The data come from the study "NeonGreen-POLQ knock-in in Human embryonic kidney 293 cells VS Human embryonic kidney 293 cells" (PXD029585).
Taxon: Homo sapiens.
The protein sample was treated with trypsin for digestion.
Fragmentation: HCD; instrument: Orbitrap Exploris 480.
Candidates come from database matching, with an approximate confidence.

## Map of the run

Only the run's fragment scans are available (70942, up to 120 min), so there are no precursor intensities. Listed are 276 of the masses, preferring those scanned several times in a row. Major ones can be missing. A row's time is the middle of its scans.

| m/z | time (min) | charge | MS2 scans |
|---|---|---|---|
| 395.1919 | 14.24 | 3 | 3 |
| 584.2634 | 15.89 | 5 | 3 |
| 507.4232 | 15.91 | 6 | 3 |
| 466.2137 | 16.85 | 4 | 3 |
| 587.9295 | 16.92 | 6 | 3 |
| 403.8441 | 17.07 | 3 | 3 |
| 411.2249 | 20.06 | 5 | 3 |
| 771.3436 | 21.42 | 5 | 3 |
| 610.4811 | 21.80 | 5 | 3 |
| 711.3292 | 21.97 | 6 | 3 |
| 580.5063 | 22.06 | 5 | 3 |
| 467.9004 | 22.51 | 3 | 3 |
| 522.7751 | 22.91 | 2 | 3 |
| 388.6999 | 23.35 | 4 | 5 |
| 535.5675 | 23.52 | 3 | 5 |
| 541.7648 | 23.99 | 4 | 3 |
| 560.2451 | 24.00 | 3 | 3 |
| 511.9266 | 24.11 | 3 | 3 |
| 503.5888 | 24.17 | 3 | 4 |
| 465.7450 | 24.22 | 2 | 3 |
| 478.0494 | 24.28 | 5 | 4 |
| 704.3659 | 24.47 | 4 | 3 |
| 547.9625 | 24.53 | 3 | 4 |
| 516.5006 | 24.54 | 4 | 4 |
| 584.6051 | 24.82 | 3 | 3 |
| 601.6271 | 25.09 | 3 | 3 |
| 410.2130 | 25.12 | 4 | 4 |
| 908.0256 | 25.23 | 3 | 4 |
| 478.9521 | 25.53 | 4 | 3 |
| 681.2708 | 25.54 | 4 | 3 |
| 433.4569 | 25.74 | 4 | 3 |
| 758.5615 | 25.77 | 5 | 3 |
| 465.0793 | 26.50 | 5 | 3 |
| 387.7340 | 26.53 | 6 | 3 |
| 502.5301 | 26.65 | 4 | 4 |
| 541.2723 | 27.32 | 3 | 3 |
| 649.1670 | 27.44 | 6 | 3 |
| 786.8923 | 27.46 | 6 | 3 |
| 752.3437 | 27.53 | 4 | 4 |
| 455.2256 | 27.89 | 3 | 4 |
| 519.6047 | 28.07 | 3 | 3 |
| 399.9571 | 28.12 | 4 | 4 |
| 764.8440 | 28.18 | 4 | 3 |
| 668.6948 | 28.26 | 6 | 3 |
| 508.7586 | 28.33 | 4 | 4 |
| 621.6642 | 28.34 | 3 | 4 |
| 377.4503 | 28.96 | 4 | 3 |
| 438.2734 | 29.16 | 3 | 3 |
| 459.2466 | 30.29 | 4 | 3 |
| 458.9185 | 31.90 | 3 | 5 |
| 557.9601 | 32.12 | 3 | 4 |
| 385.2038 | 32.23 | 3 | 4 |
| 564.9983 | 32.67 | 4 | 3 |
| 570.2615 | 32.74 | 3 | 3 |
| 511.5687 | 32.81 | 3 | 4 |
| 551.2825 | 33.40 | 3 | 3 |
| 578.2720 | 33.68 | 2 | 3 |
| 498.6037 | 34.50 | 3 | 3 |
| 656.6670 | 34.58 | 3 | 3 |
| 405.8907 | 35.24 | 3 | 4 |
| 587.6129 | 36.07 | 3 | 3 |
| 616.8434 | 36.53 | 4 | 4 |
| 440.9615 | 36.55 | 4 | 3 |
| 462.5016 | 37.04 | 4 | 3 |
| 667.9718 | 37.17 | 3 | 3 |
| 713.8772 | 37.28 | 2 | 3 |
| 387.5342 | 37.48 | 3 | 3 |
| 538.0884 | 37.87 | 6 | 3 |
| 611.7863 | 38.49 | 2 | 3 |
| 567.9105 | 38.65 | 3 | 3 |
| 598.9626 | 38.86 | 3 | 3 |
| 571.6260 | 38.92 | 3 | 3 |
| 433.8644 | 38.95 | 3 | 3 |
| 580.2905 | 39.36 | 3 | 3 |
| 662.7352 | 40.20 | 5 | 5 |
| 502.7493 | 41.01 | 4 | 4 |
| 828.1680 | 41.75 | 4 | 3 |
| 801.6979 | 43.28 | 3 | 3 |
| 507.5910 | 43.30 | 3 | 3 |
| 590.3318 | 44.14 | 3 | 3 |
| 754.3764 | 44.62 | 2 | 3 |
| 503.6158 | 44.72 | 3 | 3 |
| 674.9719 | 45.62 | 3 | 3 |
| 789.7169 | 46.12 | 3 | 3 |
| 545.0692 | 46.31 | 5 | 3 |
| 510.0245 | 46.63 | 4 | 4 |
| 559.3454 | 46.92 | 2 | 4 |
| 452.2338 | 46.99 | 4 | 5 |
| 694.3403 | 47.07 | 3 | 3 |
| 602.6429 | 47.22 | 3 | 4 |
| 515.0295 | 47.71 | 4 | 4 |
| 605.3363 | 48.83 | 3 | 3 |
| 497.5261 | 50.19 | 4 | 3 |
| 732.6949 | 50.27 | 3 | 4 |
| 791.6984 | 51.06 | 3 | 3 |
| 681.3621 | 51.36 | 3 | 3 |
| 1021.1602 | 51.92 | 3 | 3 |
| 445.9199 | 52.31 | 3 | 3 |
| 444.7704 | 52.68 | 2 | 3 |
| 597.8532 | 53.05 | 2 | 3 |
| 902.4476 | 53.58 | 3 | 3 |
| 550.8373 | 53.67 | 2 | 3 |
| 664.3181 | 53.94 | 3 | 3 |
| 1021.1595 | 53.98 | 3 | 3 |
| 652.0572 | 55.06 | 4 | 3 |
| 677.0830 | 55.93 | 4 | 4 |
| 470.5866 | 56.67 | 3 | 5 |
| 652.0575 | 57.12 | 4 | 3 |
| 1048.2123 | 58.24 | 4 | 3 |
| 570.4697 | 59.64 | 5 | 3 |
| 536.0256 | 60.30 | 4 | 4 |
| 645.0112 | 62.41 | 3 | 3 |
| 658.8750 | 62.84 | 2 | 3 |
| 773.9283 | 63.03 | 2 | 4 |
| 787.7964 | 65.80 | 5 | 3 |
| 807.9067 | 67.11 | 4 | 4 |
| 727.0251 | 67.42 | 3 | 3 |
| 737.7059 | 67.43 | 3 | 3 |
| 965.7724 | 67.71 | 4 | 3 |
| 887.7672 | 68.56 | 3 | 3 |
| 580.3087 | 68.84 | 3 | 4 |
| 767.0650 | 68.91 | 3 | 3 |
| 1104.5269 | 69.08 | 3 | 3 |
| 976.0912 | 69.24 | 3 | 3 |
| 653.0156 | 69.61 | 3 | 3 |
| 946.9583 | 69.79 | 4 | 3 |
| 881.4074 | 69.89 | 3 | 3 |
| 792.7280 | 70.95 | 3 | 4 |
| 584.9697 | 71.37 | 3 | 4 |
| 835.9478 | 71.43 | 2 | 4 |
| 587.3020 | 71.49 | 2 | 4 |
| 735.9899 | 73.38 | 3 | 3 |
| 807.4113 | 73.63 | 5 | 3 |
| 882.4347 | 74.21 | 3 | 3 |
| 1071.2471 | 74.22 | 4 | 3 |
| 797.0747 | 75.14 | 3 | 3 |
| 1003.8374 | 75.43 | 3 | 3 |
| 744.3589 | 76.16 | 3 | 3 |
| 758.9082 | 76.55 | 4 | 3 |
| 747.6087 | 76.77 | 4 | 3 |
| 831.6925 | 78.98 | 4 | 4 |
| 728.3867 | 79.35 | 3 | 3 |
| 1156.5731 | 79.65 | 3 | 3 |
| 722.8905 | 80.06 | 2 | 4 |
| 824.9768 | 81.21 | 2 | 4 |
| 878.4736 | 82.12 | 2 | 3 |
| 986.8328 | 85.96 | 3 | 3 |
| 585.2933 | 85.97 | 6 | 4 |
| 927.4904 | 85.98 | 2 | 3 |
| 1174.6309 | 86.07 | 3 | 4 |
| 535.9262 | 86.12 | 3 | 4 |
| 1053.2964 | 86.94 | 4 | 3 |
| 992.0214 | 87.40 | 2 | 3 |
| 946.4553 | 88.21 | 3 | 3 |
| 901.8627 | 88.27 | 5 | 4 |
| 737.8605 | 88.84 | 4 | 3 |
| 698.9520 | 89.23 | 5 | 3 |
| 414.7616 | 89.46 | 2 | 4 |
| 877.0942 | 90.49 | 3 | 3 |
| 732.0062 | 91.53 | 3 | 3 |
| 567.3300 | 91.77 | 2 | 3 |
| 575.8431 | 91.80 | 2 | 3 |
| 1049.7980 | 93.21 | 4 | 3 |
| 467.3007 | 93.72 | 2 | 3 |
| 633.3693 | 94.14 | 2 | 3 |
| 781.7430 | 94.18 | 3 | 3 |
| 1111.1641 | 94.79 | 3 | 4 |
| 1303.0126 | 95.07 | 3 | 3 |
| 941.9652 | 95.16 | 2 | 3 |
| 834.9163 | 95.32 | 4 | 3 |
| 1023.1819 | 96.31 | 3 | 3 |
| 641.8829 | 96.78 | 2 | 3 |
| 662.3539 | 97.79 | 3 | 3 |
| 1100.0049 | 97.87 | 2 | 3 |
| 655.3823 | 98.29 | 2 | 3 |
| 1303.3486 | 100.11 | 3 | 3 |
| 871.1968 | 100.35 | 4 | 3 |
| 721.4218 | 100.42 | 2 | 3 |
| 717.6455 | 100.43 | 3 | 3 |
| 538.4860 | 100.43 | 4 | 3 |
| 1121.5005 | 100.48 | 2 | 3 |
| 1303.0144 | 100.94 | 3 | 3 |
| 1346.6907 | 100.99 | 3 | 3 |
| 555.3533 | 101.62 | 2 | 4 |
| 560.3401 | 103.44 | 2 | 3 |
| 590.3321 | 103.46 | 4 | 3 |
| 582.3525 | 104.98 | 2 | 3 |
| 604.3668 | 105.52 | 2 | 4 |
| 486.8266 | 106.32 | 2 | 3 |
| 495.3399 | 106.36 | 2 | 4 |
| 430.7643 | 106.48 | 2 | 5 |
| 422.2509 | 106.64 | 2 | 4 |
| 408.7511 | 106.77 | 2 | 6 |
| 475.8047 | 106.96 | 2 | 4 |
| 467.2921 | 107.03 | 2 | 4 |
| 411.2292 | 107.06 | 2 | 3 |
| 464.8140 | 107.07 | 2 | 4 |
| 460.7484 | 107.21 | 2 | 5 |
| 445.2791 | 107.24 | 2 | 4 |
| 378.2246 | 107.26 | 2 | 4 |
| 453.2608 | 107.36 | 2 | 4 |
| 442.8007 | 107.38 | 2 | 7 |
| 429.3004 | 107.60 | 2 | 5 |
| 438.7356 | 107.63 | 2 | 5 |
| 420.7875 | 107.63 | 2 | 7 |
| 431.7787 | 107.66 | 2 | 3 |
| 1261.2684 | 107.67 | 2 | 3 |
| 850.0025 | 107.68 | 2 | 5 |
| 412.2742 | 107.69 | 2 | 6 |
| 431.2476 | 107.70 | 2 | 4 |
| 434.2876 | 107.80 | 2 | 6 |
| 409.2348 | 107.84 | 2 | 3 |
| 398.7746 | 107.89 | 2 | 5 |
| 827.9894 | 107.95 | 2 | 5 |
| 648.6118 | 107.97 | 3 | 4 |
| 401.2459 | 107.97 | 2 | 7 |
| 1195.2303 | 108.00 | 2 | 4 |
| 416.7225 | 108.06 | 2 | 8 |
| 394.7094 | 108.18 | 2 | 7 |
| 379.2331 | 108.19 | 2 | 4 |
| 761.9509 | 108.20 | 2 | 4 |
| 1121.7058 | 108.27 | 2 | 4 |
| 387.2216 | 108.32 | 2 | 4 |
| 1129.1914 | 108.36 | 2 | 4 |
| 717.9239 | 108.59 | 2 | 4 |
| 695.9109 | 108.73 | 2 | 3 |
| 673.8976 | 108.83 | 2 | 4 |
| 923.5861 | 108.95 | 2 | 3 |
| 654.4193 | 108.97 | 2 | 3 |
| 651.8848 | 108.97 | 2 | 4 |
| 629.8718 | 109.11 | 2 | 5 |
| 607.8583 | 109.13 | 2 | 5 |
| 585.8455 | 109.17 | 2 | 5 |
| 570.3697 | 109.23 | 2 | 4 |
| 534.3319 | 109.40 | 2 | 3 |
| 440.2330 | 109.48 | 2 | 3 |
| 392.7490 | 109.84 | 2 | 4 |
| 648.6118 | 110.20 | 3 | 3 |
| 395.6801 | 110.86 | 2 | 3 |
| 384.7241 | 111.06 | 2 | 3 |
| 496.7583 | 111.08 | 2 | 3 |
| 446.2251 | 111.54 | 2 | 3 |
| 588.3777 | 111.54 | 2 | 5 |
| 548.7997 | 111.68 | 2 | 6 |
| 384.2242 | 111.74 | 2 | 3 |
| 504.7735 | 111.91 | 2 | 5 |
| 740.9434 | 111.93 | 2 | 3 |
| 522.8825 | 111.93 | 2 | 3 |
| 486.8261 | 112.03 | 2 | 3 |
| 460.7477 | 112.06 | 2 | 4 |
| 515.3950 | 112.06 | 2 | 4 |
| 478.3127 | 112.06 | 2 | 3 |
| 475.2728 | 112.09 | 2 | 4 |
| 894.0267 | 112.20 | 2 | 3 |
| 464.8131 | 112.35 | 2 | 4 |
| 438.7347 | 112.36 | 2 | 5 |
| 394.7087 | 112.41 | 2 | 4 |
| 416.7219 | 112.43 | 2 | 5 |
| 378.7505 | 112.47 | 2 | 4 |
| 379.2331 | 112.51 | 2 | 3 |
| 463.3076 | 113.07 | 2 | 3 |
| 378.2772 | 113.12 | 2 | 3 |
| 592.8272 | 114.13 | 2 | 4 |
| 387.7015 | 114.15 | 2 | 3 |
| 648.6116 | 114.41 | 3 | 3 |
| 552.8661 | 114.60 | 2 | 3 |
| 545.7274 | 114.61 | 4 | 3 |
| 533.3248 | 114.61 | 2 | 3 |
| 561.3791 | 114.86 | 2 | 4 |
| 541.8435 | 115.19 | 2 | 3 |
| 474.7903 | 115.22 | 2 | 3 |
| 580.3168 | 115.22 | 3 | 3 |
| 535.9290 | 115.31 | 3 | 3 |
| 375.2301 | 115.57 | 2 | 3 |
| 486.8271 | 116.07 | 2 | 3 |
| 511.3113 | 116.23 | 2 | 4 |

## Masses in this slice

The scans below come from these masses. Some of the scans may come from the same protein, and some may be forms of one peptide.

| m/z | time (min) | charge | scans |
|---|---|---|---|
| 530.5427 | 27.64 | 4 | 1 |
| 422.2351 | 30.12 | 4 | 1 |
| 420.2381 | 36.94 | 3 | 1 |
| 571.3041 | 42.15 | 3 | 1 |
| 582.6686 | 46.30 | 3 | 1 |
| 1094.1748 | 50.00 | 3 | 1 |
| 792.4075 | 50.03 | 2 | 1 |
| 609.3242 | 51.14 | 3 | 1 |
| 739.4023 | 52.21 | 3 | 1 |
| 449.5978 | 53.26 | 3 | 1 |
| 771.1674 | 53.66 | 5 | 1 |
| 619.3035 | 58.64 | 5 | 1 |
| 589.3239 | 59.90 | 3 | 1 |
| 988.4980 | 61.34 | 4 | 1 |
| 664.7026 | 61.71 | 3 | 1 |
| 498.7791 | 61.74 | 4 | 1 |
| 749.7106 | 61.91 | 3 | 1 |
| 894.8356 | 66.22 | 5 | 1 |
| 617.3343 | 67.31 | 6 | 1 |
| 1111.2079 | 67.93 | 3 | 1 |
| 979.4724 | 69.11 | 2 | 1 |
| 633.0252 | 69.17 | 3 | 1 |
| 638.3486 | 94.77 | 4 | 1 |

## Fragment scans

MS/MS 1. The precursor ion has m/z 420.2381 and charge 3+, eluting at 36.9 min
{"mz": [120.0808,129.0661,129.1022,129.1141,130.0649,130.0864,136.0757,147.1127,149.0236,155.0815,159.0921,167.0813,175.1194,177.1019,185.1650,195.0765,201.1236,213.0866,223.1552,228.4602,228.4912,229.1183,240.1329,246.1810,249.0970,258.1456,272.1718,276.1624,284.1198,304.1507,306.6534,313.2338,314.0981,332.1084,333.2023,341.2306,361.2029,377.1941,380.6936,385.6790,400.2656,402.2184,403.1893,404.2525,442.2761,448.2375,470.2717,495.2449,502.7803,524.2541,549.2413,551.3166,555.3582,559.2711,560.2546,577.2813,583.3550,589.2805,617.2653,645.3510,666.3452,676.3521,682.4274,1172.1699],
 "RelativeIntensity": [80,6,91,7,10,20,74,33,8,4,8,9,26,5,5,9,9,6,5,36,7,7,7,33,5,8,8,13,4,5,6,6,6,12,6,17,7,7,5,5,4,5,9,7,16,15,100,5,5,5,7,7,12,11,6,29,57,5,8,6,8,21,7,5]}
Fragment assignments: 129.10 [y1-H2O+]; 129.11 [a1+]; 130.09 [y1-NH3+]; 147.11 [y1+]; 246.18 [y2+]; 313.23 [a3+]; 314.10 [int. ESD-H2O]; 332.11 [int. ESD]; 333.20 [b6-NH3++]; 341.23 [b3+]; 361.20 [y3+]; 442.28 [a4+]; 448.24 [y4+]; 470.27 [b4+]; 555.36 [a5+]; 559.27 [y5-H2O+]; 560.25 [y5-NH3+]; 577.28 [y5+]; 583.36 [b5+]; 676.35 [y6+]; 682.43 [b6+]
Call: RAIEIVESDVK
Probability: 99%
Alternative assignments: none close

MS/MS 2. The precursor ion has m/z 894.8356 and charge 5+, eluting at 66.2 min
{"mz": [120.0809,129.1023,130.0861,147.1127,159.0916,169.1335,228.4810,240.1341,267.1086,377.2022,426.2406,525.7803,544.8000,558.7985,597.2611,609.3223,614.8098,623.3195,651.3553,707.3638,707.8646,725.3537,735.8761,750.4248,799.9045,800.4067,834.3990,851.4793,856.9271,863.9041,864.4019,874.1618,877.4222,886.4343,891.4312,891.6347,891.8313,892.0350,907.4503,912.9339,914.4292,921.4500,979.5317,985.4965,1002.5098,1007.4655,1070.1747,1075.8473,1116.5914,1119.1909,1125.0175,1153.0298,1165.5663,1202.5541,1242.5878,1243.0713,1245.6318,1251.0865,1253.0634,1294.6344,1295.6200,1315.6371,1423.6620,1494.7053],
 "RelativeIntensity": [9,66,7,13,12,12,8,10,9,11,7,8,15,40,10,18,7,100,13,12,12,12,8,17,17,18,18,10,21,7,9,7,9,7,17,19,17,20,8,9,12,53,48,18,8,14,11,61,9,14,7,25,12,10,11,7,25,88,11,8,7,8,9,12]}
Fragment assignments: 120.08 [Imm-F]; 129.10 [y1-H2O+]; 130.09 [y1-NH3+]; 147.11 [y1+]; 159.09 [Imm-W]; 267.11 [int. HE]; 377.20 [y3+]; 426.24 [b8++]; 525.78 [y8++]; 558.80 [b10++]; 597.26 [int. PAGQNE]; 614.81 [b11-NH3++]; 623.32 [b11++]; 651.36 [b6+]; 707.36 [b13++]; 707.86 [b13++ isotope]; 735.88 [b14++]; 750.42 [b7+]; 799.90 [b15++]; 800.41 [b15++ isotope]; 834.40 [y21+++]; 851.48 [b8+]; 856.93 [b16++]; 863.90 [y14++]; 864.40 [y14++ isotope]; 891.43 [precursor-NH3^5]; 891.63 [precursor-NH3^5 isotope]; 891.83 [precursor-NH3^5 2nd isotope]; 892.04 [precursor-NH3^5 3rd isotope]; 912.93 [b17-NH3++]; 914.43 [y15++]; 921.45 [b17++]; 979.53 [b9+]; 985.50 [b18++]; 1007.47 [y16++]; 1075.85 [y28+++]; 1116.59 [b10+]; 1153.03 [y19++]; 1202.55 [y20++]; 1245.63 [b11+]; 1251.09 [y21++]; 1294.63 [y10+]; 1423.66 [y11+]; 1494.71 [y12+]
Call: RPPNSVVTQHEPAGQNEKPVGSFWTTMAEEDEQRLFTEK
Probability: 99%
Alternative assignments: none close

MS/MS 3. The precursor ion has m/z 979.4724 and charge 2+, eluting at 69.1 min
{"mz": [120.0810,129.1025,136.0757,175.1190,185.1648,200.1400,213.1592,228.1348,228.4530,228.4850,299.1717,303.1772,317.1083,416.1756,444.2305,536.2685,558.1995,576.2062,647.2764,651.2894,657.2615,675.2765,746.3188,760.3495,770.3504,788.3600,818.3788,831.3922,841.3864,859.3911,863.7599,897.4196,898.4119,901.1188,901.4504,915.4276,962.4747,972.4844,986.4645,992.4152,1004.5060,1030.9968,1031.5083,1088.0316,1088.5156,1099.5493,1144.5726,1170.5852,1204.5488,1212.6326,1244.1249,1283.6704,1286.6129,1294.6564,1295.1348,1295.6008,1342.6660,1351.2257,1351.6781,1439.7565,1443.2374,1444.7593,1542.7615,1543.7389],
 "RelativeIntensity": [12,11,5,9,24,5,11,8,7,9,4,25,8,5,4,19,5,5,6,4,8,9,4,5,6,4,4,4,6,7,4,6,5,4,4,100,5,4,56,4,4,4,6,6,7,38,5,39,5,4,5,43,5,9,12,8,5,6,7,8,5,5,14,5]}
Fragment assignments: 175.12 [y1+]; 185.16 [int. VL-CO]; 213.16 [int. VL]; 303.18 [y3+]; 317.11 [b4+]; 416.18 [b5+]; 558.20 [b7-H2O+]; 576.21 [b7+]; 647.28 [a8+]; 657.26 [b8-H2O+]; 675.28 [b8+]; 770.35 [b9-H2O+]; 788.36 [b9+]; 818.38 [y9+]; 841.39 [b10-H2O+]; 859.39 [b10+]; 897.42 [y10-H2O+]; 915.43 [y10+]; 972.48 [b11+]; 986.46 [y11+]; 1099.55 [y12+]; 1170.59 [y13+]; 1283.67 [y14+]; 1439.76 [y16+]; 1542.76 [y17+]
Call: GSGDVCGVLALAPGTNAGDGAR
Probability: 99%
Alternative assignments: none close

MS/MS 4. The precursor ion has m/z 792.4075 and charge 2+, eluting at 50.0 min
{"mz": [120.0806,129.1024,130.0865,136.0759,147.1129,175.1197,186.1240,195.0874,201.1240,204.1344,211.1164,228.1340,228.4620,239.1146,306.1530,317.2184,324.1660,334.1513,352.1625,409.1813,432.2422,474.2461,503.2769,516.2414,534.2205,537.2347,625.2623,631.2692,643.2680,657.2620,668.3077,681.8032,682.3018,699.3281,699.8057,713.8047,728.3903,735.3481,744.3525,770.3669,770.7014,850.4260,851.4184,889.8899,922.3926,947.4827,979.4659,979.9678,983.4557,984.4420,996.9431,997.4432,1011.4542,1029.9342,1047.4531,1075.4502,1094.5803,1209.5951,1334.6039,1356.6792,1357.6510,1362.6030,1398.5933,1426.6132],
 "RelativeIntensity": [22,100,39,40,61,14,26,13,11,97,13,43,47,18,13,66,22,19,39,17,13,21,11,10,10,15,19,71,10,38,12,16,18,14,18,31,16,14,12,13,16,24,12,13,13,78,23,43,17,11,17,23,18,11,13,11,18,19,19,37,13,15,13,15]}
Fragment assignments: 120.08 [Imm-F]; 129.10 [y1-H2O+]; 130.09 [y1-NH3+]; 147.11 [y1+]; 228.13 [b2+]; 631.27 [b6-NH3+]; 1094.58 [y10+]; 1209.60 [y11+]; 1356.68 [y12+]
Call: VQFDGTNSAFKELK
Probability: 90%
Alternative assignments: none close

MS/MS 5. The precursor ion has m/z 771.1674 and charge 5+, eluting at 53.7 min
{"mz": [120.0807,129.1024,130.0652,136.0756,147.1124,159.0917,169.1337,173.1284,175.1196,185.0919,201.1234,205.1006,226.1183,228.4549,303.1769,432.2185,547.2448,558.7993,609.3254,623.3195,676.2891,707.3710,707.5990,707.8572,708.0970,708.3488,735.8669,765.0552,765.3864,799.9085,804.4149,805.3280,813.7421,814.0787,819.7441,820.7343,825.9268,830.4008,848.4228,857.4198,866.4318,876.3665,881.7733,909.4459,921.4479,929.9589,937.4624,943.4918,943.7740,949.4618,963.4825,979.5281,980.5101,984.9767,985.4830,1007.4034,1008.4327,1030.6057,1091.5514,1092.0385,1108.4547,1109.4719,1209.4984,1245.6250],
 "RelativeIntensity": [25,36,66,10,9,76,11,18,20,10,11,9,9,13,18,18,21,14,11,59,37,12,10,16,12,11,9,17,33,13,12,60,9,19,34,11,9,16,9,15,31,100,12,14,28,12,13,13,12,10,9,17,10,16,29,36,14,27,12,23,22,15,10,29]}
Compared with scan 2, this peptide measures about 618.34 Da lighter. Recurring here: that scan's b10++, b11+, b11++, b13++, b14++, b15++, b17++ and b18++. Moved by the same mass: scan 2's y10+ to 676.29 (y5+ here), y11+ to 805.33 (y6+ here), y12+ to 876.37 (y7+ here).
Fragment assignments: 120.08 [Imm-F]; 159.09 [Imm-W]; 173.13 [int. VT-CO]; 175.12 [y1+]; 201.12 [int. VT]; 226.12 [int. PAG]; 303.18 [y2+]; 432.22 [y3+]; 547.24 [y4+]; 558.80 [b10++]; 623.32 [b11++]; 676.29 [y5+]; 707.37 [b13++]; 735.87 [b14++]; 799.91 [b15++]; 805.33 [y6+]; 819.74 [b23+++]; 848.42 [b16-NH3++]; 876.37 [y7+]; 881.77 [b24+++]; 921.45 [b17++]; 979.53 [b9+]; 985.48 [b18++]; 1007.40 [y8+]; 1108.45 [y9+]; 1209.50 [y10+]; 1245.63 [b11+]
Call: RPPNSVVTQHEPAGQNEKPVGSFWTTMAEEDEQR
Probability: 99%
Alternative assignments: none close

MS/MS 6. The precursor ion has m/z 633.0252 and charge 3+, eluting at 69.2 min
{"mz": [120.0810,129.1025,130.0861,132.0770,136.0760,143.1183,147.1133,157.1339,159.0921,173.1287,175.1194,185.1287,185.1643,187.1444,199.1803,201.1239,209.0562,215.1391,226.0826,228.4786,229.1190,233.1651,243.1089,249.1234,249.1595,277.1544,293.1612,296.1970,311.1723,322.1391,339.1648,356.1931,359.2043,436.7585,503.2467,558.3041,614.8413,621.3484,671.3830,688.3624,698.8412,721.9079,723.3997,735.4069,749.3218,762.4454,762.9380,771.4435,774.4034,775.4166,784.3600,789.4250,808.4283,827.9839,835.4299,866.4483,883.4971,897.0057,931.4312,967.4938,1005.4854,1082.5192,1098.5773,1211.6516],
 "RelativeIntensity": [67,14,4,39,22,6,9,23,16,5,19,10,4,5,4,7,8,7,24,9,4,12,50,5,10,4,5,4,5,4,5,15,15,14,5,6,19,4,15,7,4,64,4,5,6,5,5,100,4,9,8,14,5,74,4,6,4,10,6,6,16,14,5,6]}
Fragment assignments: 173.13 [int. VT-CO]; 175.12 [y1+]; 187.14 [int. TI-CO]; 201.12 [int. VT]; 215.14 [int. TI]; 226.08 [b2-NH3+]; 243.11 [b2+]; 293.16 [y5-H2O++]; 339.16 [b3-NH3+]; 356.19 [b3+]; 436.76 [y7++]; 558.30 [y9++]; 614.84 [y10++]; 671.38 [y11++]; 721.91 [y12++]; 771.44 [y13++]; 827.98 [y14++]; 883.50 [y15-NH3++]; 1211.65 [y10-NH3+]
Call: NQIVTILQDRLNQVSR
Probability: 99%
Alternative assignments: none close

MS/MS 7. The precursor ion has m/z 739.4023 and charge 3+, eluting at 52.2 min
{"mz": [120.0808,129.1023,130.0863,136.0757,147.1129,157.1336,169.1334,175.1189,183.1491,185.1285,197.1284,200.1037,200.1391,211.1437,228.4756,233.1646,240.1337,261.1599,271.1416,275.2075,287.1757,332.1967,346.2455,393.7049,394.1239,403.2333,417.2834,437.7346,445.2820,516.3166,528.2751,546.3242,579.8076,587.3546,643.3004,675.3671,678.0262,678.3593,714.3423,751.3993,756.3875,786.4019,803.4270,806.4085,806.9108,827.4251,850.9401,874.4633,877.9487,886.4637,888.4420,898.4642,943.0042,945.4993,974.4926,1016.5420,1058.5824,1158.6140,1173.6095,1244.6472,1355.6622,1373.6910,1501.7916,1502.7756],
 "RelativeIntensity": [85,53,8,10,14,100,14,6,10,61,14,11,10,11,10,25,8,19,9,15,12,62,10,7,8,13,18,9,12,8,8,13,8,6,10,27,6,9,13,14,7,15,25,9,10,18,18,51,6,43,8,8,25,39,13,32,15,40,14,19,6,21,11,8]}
Fragment assignments: 120.08 [Imm-F]; 129.10 [y1-H2O+]; 130.09 [y1-NH3+]; 147.11 [y1+]; 157.13 [a2+]; 185.13 [b2+]; 200.10 [int. AQ]; 200.14 [int. AK]; 233.16 [int. IF-CO]; 261.16 [int. IF]; 271.14 [int. AAQ]; 275.21 [y2+]; 332.20 [b3+]; 346.25 [y3+]; 393.70 [y7-NH3++]; 403.23 [int. FLAA]; 417.28 [y4+]; 437.73 [y8++]; 445.28 [b4+]; 516.32 [b5+]; 546.32 [y5+]; 579.81 [b11++]; 587.35 [b6+]; 675.37 [y6+]; 678.03 [y19+++]; 678.36 [y19+++ isotope]; 751.40 [y14++]; 786.40 [y7-NH3+]; 803.43 [y7+]; 806.91 [y15-NH3++]; 827.43 [b16-NH3++]; 850.94 [y16++]; 874.46 [y8+]; 877.95 [y17-NH3++]; 886.46 [y17++]; 943.00 [y18++]; 945.50 [y9+]; 1016.54 [y19++]; 1058.58 [y10+]; 1158.61 [b11+]; 1173.61 [y11+]; 1244.65 [y12+]; 1373.69 [y13+]; 1501.79 [y14+]
Call: AIFLAAQKEADLAAQEEAAKK
Probability: 99%
Alternative assignments: none close

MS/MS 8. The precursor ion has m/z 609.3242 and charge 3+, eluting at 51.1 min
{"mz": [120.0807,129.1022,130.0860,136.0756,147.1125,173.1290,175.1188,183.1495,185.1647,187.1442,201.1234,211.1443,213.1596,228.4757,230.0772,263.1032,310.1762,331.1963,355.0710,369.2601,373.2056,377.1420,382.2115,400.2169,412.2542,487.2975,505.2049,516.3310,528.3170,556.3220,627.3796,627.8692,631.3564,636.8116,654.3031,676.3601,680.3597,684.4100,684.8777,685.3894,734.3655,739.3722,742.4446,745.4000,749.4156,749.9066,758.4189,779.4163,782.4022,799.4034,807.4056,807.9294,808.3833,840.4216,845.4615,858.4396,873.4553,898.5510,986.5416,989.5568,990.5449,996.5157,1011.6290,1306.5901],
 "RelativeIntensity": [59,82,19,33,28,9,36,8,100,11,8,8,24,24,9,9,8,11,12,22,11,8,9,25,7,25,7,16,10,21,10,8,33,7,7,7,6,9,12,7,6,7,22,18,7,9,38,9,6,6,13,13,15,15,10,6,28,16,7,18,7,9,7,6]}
Fragment assignments: 120.08 [Imm-F]; 129.10 [y1-H2O+]; 130.09 [y1-NH3+]; 147.11 [y1+]; 331.20 [y3+]; 369.26 [b3+]; 373.21 [b6++]; 377.14 [int. FDN]; 400.22 [y4-H3PO4+]; 505.20 [int. FDNQ]; 516.33 [b4+]; 528.32 [y5-H3PO4+]; 631.36 [b5+]; 680.36 [y12-H3PO4++]; 739.37 [y6+]; 742.44 [y7-H3PO4+]; 745.40 [b6+]; 840.42 [y7+]; 845.46 [a7+]; 873.46 [b7+]; 986.54 [b8+]
Call: RLVFDNQLTIKS(ph)PSK
Probability: 95%
Alternative assignments: none close

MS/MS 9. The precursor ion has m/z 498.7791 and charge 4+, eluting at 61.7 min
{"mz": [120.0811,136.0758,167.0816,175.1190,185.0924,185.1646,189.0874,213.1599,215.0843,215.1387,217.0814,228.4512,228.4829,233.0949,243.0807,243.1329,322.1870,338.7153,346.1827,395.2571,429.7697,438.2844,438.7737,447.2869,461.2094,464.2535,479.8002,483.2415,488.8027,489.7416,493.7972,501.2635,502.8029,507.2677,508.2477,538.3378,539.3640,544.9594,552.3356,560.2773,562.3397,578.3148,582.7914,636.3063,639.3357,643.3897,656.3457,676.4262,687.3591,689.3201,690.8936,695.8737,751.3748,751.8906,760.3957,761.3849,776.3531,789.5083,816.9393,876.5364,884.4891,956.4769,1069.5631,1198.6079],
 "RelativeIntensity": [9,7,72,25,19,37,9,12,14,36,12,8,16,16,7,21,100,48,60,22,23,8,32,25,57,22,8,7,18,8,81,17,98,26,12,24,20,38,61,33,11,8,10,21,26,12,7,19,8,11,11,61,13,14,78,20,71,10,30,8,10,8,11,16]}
Fragment assignments: 175.12 [y1+]; 185.16 [int. VI-CO]; 189.09 [int. SE-CO]; 213.16 [int. VI]; 217.08 [int. SE]; 338.72 [b6++]; 346.18 [y3+]; 395.26 [b7++]; 429.77 [b8-H2O++]; 438.77 [b8++]; 461.21 [y4+]; 493.80 [b9-H2O++]; 502.80 [b9++]; 539.36 [b5+]; 552.34 [b10++]; 560.28 [y5+]; 643.39 [b12-H2O++]; 676.43 [b6+]; 689.32 [y6+]; 776.35 [y7+]; 789.51 [b7+]; 876.54 [b8+]
Call: RVGLIHISQVISEVDGNR
Probability: 99%
Alternative assignments: none close

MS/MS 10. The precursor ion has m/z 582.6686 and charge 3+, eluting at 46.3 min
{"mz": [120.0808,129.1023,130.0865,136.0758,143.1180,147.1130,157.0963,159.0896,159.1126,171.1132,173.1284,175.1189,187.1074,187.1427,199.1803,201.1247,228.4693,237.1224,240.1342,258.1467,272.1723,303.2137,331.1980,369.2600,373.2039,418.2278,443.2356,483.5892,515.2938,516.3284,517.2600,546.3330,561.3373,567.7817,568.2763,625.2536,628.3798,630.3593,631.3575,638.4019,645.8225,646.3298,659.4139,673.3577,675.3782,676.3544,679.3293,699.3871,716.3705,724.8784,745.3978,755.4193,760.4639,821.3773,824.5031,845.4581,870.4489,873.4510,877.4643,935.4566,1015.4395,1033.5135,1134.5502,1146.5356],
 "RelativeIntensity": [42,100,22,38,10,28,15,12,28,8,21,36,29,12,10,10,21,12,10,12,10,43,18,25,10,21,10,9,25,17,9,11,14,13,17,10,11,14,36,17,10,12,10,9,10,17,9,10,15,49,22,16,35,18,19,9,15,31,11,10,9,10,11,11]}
Compared with scan 8, the neutral mass is about 79.97 Da lighter. The peaks in common include scan 8's b3+, b4+, b5+, b6+, b6++, b7+, y1+ and y3+. Moved by the same mass: that scan's y6+ to 659.41, y7+ to 760.46.
Fragment assignments: 120.08 [Imm-F]; 129.10 [y1-H2O+]; 130.09 [y1-NH3+]; 147.11 [y1+]; 157.10 [y3-H2O++]; 331.20 [y3+]; 369.26 [b3+]; 373.20 [b6++]; 418.23 [y4+]; 516.33 [b4+]; 546.33 [y5+]; 631.36 [b5+]; 659.41 [y6+]; 699.39 [b12-H2O++]; 745.40 [b6+]; 760.46 [y7+]; 845.46 [a7+]; 873.45 [b7+]
Call: RLVFDNQLTIKSPSK
Probability: 99%
Alternative assignments: none close

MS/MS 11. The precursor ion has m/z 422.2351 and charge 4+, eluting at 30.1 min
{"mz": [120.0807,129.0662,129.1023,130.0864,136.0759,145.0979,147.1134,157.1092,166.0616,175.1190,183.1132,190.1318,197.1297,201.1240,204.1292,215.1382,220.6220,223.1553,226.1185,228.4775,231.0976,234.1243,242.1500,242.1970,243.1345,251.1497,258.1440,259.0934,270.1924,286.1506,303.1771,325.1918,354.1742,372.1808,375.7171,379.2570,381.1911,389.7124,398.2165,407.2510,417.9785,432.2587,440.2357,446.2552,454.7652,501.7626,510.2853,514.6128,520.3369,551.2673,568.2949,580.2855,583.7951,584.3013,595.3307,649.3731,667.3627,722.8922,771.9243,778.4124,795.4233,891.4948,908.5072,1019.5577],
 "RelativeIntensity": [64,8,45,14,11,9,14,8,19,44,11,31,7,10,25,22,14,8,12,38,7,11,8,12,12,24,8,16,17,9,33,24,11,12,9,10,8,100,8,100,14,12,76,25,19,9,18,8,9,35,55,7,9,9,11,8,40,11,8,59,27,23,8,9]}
Fragment assignments: 157.11 [y1-H2O+]; 175.12 [y1+]; 204.13 [b3++]; 215.14 [int. LE-CO]; 220.62 [y3++]; 223.16 [int. IH-CO]; 231.10 [int. EE-CO]; 242.15 [int. IQ]; 242.20 [a2+]; 243.13 [int. LE]; 251.15 [int. IH]; 259.09 [int. EE]; 270.19 [b2+]; 286.15 [y2-NH3+]; 303.18 [y2+]; 325.19 [b5++]; 379.26 [a3+]; 389.71 [b6++]; 398.22 [y6++]; 407.25 [b3+]; 417.98 [precursor-NH3++++]; 440.24 [y3+]; 446.26 [b7++]; 510.29 [b8++]; 520.34 [b4+]; 551.27 [y4-NH3+]; 568.29 [y4+]; 583.80 [y9++]; 584.30 [y9++ isotope]; 649.37 [b5+]; 667.36 [y5+]; 778.41 [b6+]; 795.42 [y6+]; 891.49 [b7+]; 908.51 [y7+]; 1019.56 [b8+]
Call: RIHLEEIQVQHQR
Probability: 99%
Alternative assignments: none close

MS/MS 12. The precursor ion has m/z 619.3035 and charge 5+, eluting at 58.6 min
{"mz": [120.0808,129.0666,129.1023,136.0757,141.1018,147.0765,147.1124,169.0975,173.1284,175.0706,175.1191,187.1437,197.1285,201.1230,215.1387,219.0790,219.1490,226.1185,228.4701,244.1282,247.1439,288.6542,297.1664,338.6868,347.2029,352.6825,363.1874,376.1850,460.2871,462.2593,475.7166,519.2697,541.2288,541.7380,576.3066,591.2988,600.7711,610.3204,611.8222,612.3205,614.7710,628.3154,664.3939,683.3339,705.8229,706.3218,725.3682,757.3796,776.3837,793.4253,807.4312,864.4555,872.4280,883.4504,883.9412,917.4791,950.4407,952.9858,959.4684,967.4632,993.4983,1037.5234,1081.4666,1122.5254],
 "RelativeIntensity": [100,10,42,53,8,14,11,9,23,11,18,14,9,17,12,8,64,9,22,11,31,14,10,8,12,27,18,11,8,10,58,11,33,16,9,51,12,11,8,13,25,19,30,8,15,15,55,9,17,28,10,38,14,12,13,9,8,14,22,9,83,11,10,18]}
Fragment assignments: 120.08 [Imm-F]; 136.08 [Imm-Y]; 141.10 [int. PA-CO]; 169.10 [int. PA]; 173.13 [int. VT-CO]; 175.12 [y1+]; 187.14 [int. TL-CO]; 197.13 [int. TL-H2O]; 201.12 [int. VT]; 215.14 [int. TL]; 219.15 [int. FV-CO]; 244.13 [int. DK]; 247.14 [int. FV]; 288.65 [b5++]; 347.20 [y3+]; 352.68 [b6++]; 363.19 [y7++]; 462.26 [b4+]; 475.72 [b8++]; 541.23 [b9++]; 576.31 [b5+]; 614.77 [b10++]; 628.32 [y6+]; 683.33 [y12++]; 705.82 [b12-H2O++]; 706.32 [b12-NH3++]; 725.37 [y7+]; 776.38 [y14++]; 872.43 [y8+]; 883.45 [y16++]; 959.47 [y9+]; 1081.47 [b9+]; 1122.53 [y10+]
Call: RPAHNQMDMFVTLSVDKYSFPSGHATR
Probability: 99%
Alternative assignments: none close

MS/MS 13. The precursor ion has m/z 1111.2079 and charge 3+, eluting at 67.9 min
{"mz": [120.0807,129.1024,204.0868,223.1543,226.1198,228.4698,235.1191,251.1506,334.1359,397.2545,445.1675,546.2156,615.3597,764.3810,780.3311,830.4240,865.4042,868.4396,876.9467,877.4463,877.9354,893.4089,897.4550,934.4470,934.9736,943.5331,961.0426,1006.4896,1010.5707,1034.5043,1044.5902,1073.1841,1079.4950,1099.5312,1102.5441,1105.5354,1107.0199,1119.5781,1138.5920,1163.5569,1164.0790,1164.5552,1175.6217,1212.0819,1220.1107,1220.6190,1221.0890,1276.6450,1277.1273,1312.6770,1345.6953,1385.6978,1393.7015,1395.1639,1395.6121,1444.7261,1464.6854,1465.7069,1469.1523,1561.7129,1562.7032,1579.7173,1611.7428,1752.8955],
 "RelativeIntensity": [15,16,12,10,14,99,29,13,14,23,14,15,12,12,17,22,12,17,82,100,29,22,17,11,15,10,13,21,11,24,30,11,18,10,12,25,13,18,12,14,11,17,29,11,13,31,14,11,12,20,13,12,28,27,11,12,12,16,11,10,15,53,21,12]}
Fragment assignments: 120.08 [Imm-F]; 129.10 [y1-H2O+]; 223.15 [int. HL-CO]; 226.12 [int. PQ]; 235.12 [int. PH]; 251.15 [int. HL]; 397.25 [y3+]; 445.17 [b4+]; 546.22 [b5+]; 615.36 [y5+]; 764.38 [y13++]; 780.33 [b7+]; 868.44 [y15-NH3++]; 876.95 [y15++]; 877.45 [y15++ isotope]; 893.41 [b8+]; 934.45 [y16++]; 943.53 [y8+]; 1006.49 [b9+]; 1044.59 [y9+]; 1102.54 [b10-NH3+]; 1105.54 [precursor-NH3+++]; 1107.02 [y19++]; 1119.58 [b10+]; 1163.56 [y20++]; 1175.62 [y10+]; 1220.11 [y21++]; 1220.62 [b11+]; 1276.65 [y22++]; 1312.68 [y11+]; 1393.70 [y24++]; 1464.69 [b13+]; 1561.71 [b14-H2O+]; 1562.70 [b14-NH3+]; 1579.72 [b14+]; 1752.90 [y15+]
Call: DSNQTPHLLLTEDDPQSQHMTLSQAFHLK
Probability: 99%
Alternative assignments: none close

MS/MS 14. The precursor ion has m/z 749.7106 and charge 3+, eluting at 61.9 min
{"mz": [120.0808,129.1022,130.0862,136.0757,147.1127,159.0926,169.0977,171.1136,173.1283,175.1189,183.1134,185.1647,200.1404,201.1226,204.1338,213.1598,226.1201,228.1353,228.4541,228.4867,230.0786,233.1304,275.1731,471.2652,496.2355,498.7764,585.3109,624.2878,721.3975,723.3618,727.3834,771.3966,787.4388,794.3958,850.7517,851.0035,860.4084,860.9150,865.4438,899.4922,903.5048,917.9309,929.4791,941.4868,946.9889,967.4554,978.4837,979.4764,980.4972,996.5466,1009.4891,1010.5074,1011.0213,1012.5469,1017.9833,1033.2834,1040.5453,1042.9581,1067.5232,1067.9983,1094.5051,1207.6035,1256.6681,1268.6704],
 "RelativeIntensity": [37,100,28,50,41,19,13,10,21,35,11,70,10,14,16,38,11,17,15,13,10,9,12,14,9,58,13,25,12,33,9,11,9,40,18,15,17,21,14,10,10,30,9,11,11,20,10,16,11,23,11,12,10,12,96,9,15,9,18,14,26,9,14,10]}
Fragment assignments: 120.08 [Imm-F]; 175.12 [y1+]; 200.14 [a2+]; 228.14 [b2+]; 471.27 [int. QVSR]; 496.24 [y4+]; 624.29 [y5+]; 723.36 [y6+]; 727.38 [b13++]; 794.40 [y7+]; 865.44 [y8+]; 941.49 [b8+]; 979.48 [y9+]; 1010.51 [y18++]; 1040.55 [b9+]; 1067.52 [y19++]; 1094.51 [y10+]; 1207.60 [y11+]; 1268.67 [b11+]
Call: LNQVSRDQVLDNAAVQFCAR
Probability: 90%
Alternative assignments: none close

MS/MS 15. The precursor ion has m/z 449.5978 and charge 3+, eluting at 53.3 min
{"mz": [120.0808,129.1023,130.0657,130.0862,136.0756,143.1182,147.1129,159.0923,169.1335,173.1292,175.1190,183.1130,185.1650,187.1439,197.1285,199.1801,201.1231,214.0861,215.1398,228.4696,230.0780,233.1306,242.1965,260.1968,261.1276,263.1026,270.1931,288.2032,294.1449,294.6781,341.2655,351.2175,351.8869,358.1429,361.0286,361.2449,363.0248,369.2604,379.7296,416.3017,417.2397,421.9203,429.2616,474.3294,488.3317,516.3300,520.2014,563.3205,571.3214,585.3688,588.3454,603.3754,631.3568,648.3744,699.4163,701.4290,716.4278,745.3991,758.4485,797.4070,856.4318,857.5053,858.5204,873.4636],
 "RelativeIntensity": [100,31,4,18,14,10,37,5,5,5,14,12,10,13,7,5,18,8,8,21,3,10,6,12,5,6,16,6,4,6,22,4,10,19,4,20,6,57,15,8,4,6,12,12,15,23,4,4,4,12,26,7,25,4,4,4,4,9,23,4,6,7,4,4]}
Compared with scan 10, the neutral mass is about 399.21 Da lighter. Shared peaks include scan 10's b3+, b4+, b5+, b6+, b7+ and y1+. Moved by the same mass: scan 10's y6+ to 260.20 (y2+ here), y7+ to 361.24 (y3+ here).
Fragment assignments: 120.08 [Imm-F]; 129.10 [y1-H2O+]; 130.09 [y1-NH3+]; 147.11 [y1+]; 187.14 [int. LT-CO]; 197.13 [int. LT-H2O]; 215.14 [int. LT]; 230.08 [int. DN]; 242.20 [a2+]; 260.20 [y2+]; 263.10 [int. FD]; 270.19 [b2+]; 341.27 [a3+]; 361.24 [y3+]; 369.26 [b3+]; 474.33 [y4+]; 488.33 [a4+]; 516.33 [b4+]; 631.36 [b5+]; 716.43 [y6+]; 745.40 [b6+]; 856.43 [b7-NH3+]; 873.46 [b7+]
Call: RLVFDNQLTIK
Probability: 99%
Alternative assignments: none close

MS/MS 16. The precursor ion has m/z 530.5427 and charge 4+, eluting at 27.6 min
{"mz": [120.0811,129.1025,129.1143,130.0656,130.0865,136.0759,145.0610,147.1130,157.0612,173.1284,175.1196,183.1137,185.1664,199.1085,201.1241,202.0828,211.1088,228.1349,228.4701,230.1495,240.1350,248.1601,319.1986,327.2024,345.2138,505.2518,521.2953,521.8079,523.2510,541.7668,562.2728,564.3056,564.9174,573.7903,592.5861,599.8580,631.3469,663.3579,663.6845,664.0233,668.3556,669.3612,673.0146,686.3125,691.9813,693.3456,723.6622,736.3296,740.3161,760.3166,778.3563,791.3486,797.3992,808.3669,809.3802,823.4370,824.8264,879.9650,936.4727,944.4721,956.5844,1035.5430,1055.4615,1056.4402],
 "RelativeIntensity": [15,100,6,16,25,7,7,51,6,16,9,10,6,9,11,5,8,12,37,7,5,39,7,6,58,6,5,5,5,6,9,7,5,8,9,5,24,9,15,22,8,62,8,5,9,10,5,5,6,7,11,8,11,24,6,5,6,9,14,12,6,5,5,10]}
Fragment assignments: 120.08 [Imm-F]; 129.10 [y1-H2O+]; 129.11 [Imm-R]; 130.09 [y1-NH3+]; 147.11 [y1+]; 211.11 [b2-NH3+]; 228.13 [b2+]; 230.15 [y2-H2O+]; 248.16 [y2+]; 319.20 [y3+]; 505.25 [int. NSFR]; 564.31 [y6+]; 573.79 [y11-NH3++]; 631.35 [y17+++]; 669.36 [y18+++]; 693.35 [y7+]; 791.35 [y8-NH3+]; 808.37 [y8+]; 936.47 [y9+]; 956.58 [b8+]; 1035.54 [y10+]
Call: INSFRKPLQVKDESSAATK
Probability: 99%
Alternative assignments: none close

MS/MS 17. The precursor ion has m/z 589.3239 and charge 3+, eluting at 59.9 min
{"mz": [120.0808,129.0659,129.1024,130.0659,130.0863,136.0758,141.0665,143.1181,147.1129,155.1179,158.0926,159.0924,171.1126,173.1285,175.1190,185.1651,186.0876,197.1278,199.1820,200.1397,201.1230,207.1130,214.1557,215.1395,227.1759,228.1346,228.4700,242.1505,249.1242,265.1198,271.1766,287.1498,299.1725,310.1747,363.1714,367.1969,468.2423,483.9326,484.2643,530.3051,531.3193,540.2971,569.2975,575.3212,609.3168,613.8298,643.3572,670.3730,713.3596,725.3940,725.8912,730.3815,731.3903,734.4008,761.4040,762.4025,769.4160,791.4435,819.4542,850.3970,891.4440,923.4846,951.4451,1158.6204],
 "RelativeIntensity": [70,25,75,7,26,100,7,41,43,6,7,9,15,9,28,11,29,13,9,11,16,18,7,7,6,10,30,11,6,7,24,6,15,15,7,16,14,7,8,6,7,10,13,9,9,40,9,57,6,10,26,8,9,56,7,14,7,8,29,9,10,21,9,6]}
Fragment assignments: 120.08 [Imm-F]; 129.07 [b2+]; 129.10 [y1-H2O+]; 130.09 [y1-NH3+]; 136.08 [Imm-Y]; 143.12 [int. GL-CO]; 147.11 [y1+]; 158.09 [a3+]; 171.11 [int. GL]; 186.09 [b3+]; 197.13 [int. IT-H2O]; 214.16 [int. LQ-CO]; 215.14 [int. IT]; 242.15 [int. LQ]; 271.18 [a4+]; 299.17 [b4+]; 310.17 [y2+]; 367.20 [y3+]; 468.24 [y4+]; 540.30 [y10++]; 569.30 [y5+]; 613.83 [y11++]; 670.37 [y12++]; 725.39 [y13-H2O++]; 725.89 [y13-NH3++]; 734.40 [y13++]; 819.45 [y15++]; 923.48 [y9+]
Call: GAGLQLFRPSGITTGYK
Probability: 99%
Alternative assignments: none close

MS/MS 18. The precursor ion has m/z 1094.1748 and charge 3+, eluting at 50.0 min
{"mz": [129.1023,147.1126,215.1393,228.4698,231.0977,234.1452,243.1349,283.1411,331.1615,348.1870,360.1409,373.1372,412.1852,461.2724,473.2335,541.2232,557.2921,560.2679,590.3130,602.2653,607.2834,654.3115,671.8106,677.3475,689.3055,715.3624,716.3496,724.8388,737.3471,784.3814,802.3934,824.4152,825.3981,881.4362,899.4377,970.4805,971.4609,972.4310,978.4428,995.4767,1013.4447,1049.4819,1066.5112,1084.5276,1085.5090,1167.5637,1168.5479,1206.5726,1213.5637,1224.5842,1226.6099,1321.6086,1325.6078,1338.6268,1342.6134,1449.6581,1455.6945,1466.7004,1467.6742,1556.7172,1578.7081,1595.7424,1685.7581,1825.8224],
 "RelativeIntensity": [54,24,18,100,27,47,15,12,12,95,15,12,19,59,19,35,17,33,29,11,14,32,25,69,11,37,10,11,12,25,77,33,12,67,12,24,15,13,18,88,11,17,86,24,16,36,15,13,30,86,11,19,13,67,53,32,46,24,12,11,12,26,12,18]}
Fragment assignments: 129.10 [y1-H2O+]; 147.11 [y1+]; 215.14 [a2+]; 231.10 [int. TE]; 234.15 [y2+]; 243.13 [b2+]; 283.14 [int. PAN]; 331.16 [y3-NH3+]; 348.19 [y3+]; 360.14 [int. TEE]; 373.14 [int. NEE]; 412.19 [int. PANE]; 461.27 [y4+]; 541.22 [int. PANEE]; 557.29 [b5+]; 590.31 [y5+]; 607.28 [b12++]; 654.31 [int. PANEEI]; 671.81 [b13++]; 677.35 [y6+]; 715.36 [b7+]; 724.84 [y14-H2O++]; 784.38 [b8-H2O+]; 802.39 [b8+]; 824.42 [y7+]; 881.44 [y8+]; 899.44 [b9+]; 970.48 [b10+]; 978.44 [y9-NH3+]; 995.48 [y9+]; 1049.48 [y10-NH3+]; 1066.51 [y10+]; 1084.53 [b11+]; 1167.56 [y11+]; 1206.57 [y12-H2O+]; 1213.56 [b12+]; 1224.58 [y12+]; 1321.61 [y13-NH3+]; 1338.63 [y13+]; 1342.61 [b13+]; 1449.66 [y14-NH3+]; 1455.69 [b14+]; 1466.70 [y14+]; 1578.71 [y15-NH3+]; 1595.74 [y15+]; 1825.82 [y17+]
Call: LEKGESASPANEEITEEQNGTANGFSEINSK
Probability: 99%
Alternative assignments: none close

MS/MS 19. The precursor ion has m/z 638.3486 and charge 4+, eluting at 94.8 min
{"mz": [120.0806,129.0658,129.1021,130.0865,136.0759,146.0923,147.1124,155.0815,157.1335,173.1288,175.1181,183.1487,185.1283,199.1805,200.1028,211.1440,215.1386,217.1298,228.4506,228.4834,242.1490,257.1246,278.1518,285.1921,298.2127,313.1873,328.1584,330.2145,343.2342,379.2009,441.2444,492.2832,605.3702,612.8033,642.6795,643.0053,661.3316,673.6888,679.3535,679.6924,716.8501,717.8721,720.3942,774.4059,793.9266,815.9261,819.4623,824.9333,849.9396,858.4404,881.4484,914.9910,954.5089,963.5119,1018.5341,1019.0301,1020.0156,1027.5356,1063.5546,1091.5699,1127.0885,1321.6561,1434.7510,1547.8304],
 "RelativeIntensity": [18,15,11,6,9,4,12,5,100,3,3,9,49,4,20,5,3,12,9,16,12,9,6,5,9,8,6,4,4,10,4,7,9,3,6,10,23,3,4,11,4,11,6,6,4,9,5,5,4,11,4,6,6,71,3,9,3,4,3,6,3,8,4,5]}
Fragment assignments: 129.07 [int. AG]; 129.10 [y1-H2O+]; 130.09 [y1-NH3+]; 147.11 [y1+]; 157.13 [a2+]; 183.15 [int. PI-CO]; 185.13 [b2+]; 200.10 [int. AQ]; 211.14 [int. PI]; 215.14 [int. TI]; 242.15 [int. LAG]; 257.12 [int. GAQ]; 278.15 [y2+]; 298.21 [b3+]; 313.19 [int. LAGA]; 328.16 [int. AGAQ]; 379.20 [y3+]; 492.28 [y4+]; 605.37 [y5+]; 642.68 [y16+++]; 720.39 [y6+]; 793.93 [y13++]; 819.46 [y7+]; 849.94 [y14-NH3++]; 858.44 [y14++]; 914.99 [y15++]; 954.51 [y16-H2O++]; 963.51 [y16++]; 1018.53 [y17-H2O++]; 1019.03 [y17-NH3++]; 1027.54 [y17++]; 1091.57 [y19++]; 1127.09 [y20++]
Call: AILAGAQPIEEMRHTIVDILTMK
Probability: 99%
Alternative assignments: none close

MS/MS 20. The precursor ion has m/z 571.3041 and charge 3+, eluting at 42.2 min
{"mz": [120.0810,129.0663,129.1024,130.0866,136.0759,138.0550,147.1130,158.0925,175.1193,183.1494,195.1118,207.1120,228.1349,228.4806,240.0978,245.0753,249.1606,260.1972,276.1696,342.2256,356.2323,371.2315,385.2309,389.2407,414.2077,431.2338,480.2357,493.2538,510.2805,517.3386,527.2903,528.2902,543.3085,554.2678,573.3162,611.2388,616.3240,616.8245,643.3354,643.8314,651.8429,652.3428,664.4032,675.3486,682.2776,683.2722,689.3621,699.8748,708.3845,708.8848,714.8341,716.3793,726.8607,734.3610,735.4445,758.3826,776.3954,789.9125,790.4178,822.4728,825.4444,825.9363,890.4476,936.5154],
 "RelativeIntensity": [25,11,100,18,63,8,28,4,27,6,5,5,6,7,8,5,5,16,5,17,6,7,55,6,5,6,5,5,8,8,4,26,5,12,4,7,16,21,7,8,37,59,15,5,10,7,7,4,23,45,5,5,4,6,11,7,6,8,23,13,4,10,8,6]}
Fragment assignments: 120.08 [Imm-F]; 129.10 [y1-H2O+]; 130.09 [y1-NH3+]; 147.11 [y1+]; 260.20 [y2+]; 356.23 [b3+]; 371.23 [y3-H2O+]; 389.24 [y3+]; 480.24 [b9-H2O++]; 510.28 [y9-H2O++]; 517.34 [y4+]; 664.40 [y5+]; 675.35 [b6+]; 726.86 [b13++]; 734.36 [y13-NH3++]; 735.44 [y6+]; 758.38 [b7-H2O+]; 776.40 [b7+]; 822.47 [y7+]; 890.45 [b8+]; 936.52 [y8+]
Call: KVQFDGTNSAFKELK
Probability: 99%
Alternative assignments: none close

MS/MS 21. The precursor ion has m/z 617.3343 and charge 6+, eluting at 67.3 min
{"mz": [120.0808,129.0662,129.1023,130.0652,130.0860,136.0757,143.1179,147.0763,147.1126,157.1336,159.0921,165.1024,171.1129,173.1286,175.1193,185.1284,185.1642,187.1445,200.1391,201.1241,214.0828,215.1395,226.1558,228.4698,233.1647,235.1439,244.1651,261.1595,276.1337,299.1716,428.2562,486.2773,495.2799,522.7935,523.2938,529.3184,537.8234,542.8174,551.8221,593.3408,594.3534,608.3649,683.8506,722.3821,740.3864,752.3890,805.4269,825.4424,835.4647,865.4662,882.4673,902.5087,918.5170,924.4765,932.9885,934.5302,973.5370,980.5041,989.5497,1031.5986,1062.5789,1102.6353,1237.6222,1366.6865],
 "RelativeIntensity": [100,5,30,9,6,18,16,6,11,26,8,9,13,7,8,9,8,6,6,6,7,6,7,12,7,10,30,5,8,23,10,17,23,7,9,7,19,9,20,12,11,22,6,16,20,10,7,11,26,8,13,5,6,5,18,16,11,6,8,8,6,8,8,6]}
Fragment assignments: 120.08 [Imm-F]; 129.10 [y1-H2O+]; 130.09 [y1-NH3+]; 147.11 [y1+]; 157.13 [a2+]; 173.13 [int. SI-CO]; 185.13 [b2+]; 187.14 [int. LT-CO]; 201.12 [int. SI]; 215.14 [int. LT]; 226.16 [y2-H2O+]; 233.16 [int. LF-CO]; 244.17 [y2+]; 261.16 [int. LF]; 276.13 [int. FQ]; 486.28 [b10-H2O++]; 495.28 [b10++]; 542.82 [b11-H2O++]; 551.82 [b11++]; 608.36 [b12++]; 683.85 [y11++]; 740.39 [y12++]; 752.39 [y6+]; 825.44 [y14++]; 865.47 [y7+]; 882.47 [y15++]; 902.51 [b9+]; 924.48 [y16-NH3++]; 932.99 [y16++]; 980.50 [y8+]; 989.55 [b10+]; 1102.64 [b11+]; 1366.69 [y11+]
Call: AIKGPHLANSILFQSSGLTNGIIEEKDIHEELPK
Probability: 90%
Alternative assignments: none close
Probable second peptide in the scan: VAQVLEGFITR/2 at m/z 616.85, with 171.11 [b2+]; 175.12 [y1+]; 299.17 [b3+]; 593.34 [y5+]; 722.38 [y6+]; 835.46 [y7+]; 934.53 [y8+]

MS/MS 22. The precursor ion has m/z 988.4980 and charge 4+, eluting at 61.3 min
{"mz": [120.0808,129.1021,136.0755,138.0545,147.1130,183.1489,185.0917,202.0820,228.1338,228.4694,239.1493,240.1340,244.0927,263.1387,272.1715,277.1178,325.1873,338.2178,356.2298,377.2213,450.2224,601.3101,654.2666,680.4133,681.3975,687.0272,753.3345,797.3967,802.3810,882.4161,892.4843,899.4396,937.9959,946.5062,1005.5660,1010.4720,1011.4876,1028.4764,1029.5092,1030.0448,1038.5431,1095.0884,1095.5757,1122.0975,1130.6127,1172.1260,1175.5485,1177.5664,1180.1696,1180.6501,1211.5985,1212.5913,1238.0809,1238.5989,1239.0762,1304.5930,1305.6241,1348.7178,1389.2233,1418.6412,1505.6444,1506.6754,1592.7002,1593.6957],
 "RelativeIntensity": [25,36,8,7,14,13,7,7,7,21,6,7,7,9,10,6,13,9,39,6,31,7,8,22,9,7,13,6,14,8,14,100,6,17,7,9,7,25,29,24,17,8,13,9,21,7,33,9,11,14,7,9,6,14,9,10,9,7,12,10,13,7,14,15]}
Fragment assignments: 120.08 [b2-H2O++]; 129.10 [y1-H2O+]; 147.11 [y1+]; 185.09 [int. PS]; 202.08 [int. SN]; 228.13 [int. QV]; 239.15 [b2-H2O+]; 240.13 [b2-NH3+]; 244.09 [int. NE]; 277.12 [int. EF]; 325.19 [int. QVP]; 338.22 [b3-H2O+]; 356.23 [b3+]; 377.22 [y3+]; 450.22 [y8++]; 601.31 [y5+]; 654.27 [int. PSNSHM]; 680.41 [b6+]; 753.33 [y13++]; 802.38 [y7+]; 882.42 [y8-NH3+]; 892.48 [b8+]; 899.44 [y8+]; 938.00 [b17-NH3++]; 946.51 [b17++]; 1005.57 [b9+]; 1010.47 [y9-H2O+]; 1028.48 [y9+]; 1030.04 [b19-NH3++]; 1038.54 [b19++]; 1095.09 [b20++]; 1122.10 [b21-NH3++]; 1130.61 [b21++]; 1175.55 [y10+]; 1238.08 [y23++]; 1304.59 [y11+]; 1348.72 [b12+]; 1418.64 [y12+]; 1505.64 [y13+]; 1592.70 [y14+]; 1593.70 [y14+ isotope]
Call: KQVPLNPDLNQTKPGNFPSLAVSSNEFEPSNSHMVK
Probability: 99%
Alternative assignments: none close

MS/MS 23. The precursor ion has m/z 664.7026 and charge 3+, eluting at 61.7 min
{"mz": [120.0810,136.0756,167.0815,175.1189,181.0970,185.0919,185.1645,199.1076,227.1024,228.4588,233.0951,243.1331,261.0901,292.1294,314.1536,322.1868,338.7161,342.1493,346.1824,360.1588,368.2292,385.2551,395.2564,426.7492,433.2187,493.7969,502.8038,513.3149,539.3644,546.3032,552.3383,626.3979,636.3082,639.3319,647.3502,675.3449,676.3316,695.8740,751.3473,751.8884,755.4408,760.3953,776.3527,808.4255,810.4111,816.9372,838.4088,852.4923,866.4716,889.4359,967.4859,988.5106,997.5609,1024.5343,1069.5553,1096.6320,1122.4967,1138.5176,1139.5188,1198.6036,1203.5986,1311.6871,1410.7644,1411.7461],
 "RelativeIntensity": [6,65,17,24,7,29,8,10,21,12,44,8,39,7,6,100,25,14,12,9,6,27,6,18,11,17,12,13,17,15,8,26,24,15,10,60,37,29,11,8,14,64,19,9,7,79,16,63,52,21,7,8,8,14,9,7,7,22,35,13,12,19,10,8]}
Same neutral mass as scan 9, at another charge and at about the same time. Recurring here: that scan's b5+, b6++, b7++, b9++, b10++, y1+, y3+ and y7+.
Fragment assignments: 120.08 [b2-NH3++]; 175.12 [y1+]; 338.72 [b6++]; 346.18 [y3+]; 395.26 [b7++]; 493.80 [b9-H2O++]; 502.80 [b9++]; 539.36 [b5+]; 552.34 [b10++]; 776.35 [y7+]; 889.44 [y8+]; 988.51 [y9+]; 1203.60 [y11+]
Call: RVGLIHISQVISEVDGNR
Probability: 99%
Alternative assignments: none close
Probable second peptide in the scan: RFEIEYQGDPELQPIR/3 at m/z 664.01, with 385.26 [y3+]; 433.22 [b3+]; 513.31 [y4+]; 546.30 [b4+]; 626.40 [y5+]; 675.34 [b5+]; 755.44 [y6+]; 838.41 [b6+]; 852.49 [y7+]; 1138.52 [b9+]

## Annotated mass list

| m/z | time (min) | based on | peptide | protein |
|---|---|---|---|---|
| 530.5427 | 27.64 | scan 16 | INSFRKPLQVKDESSAATK | CKAP2 |
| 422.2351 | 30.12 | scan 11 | RIHLEEIQVQHQR | CCDC77 |
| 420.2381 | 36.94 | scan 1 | RAIEIVESDVK | CDC6 |
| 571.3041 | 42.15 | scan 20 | KVQFDGTNSAFKELK | CKAP2 |
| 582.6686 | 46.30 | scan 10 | RLVFDNQLTIKSPSK | CDC6 |
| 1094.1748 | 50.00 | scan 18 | LEKGESASPANEEITEEQNGTANGFSEINSK | SUZ12 |
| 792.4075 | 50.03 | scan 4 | VQFDGTNSAFKELK | CKAP2 |
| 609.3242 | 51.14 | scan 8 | RLVFDNQLTIKS(ph)PSK | CDC6 |
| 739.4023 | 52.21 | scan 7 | AIFLAAQKEADLAAQEEAAKK | MRPL11 |
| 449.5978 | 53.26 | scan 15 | RLVFDNQLTIK | CDC6 |
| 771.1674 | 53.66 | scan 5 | RPPNSVVTQHEPAGQNEKPVGSFWTTMAEEDEQR | CKAP2 |
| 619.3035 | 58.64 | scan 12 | RPAHNQMDMFVTLSVDKYSFPSGHATR | PLPP6 |
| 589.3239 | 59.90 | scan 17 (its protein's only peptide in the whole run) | GAGLQLFRPSGITTGYK | B4GALT7 (rests on one peptide) |
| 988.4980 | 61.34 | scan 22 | KQVPLNPDLNQTKPGNFPSLAVSSNEFEPSNSHMVK | SUZ12 |
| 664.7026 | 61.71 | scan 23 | RVGLIHISQVISEVDGNR | CDC6 |
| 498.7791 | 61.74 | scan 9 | RVGLIHISQVISEVDGNR | CDC6 |
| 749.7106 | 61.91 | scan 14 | LNQVSRDQVLDNAAVQFCAR | CDC6 |
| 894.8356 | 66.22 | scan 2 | RPPNSVVTQHEPAGQNEKPVGSFWTTMAEEDEQRLFTEK | CKAP2 |
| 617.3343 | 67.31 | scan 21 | AIKGPHLANSILFQSSGLTNGIIEEKDIHEELPK | GNL3 |
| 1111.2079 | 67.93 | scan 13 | DSNQTPHLLLTEDDPQSQHMTLSQAFHLK | CKAP2 |
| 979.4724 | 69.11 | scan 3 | GSGDVCGVLALAPGTNAGDGAR | NAT14 |
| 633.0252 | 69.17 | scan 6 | NQIVTILQDRLNQVSR | CDC6 |
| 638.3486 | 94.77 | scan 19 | AILAGAQPIEEMRHTIVDILTMK | CKAP2 |

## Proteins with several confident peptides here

- Scans 1, 6, 8, 9, 10, 14, 15 and 23: 6 peptides of Cell division control protein 6 homolog (CDC6, Q99741). These scans cover residues 95-109, 349-378, 396-406 and 428-445 of its 560 residues.
- Scans 2, 4, 5, 13, 16, 19 and 20: 7 peptides of Cytoskeleton-associated protein 2 (CKAP2, Q8WWK9). These scans cover residues 123-151, 188-206, 384-422, 487-509 and 606-620 of its 683 residues.
- Scans 18 and 22: 2 peptides of Polycomb protein SUZ12 (SUZ12, Q15022). These scans cover residues 211-246 and 688-718 of its 739 residues.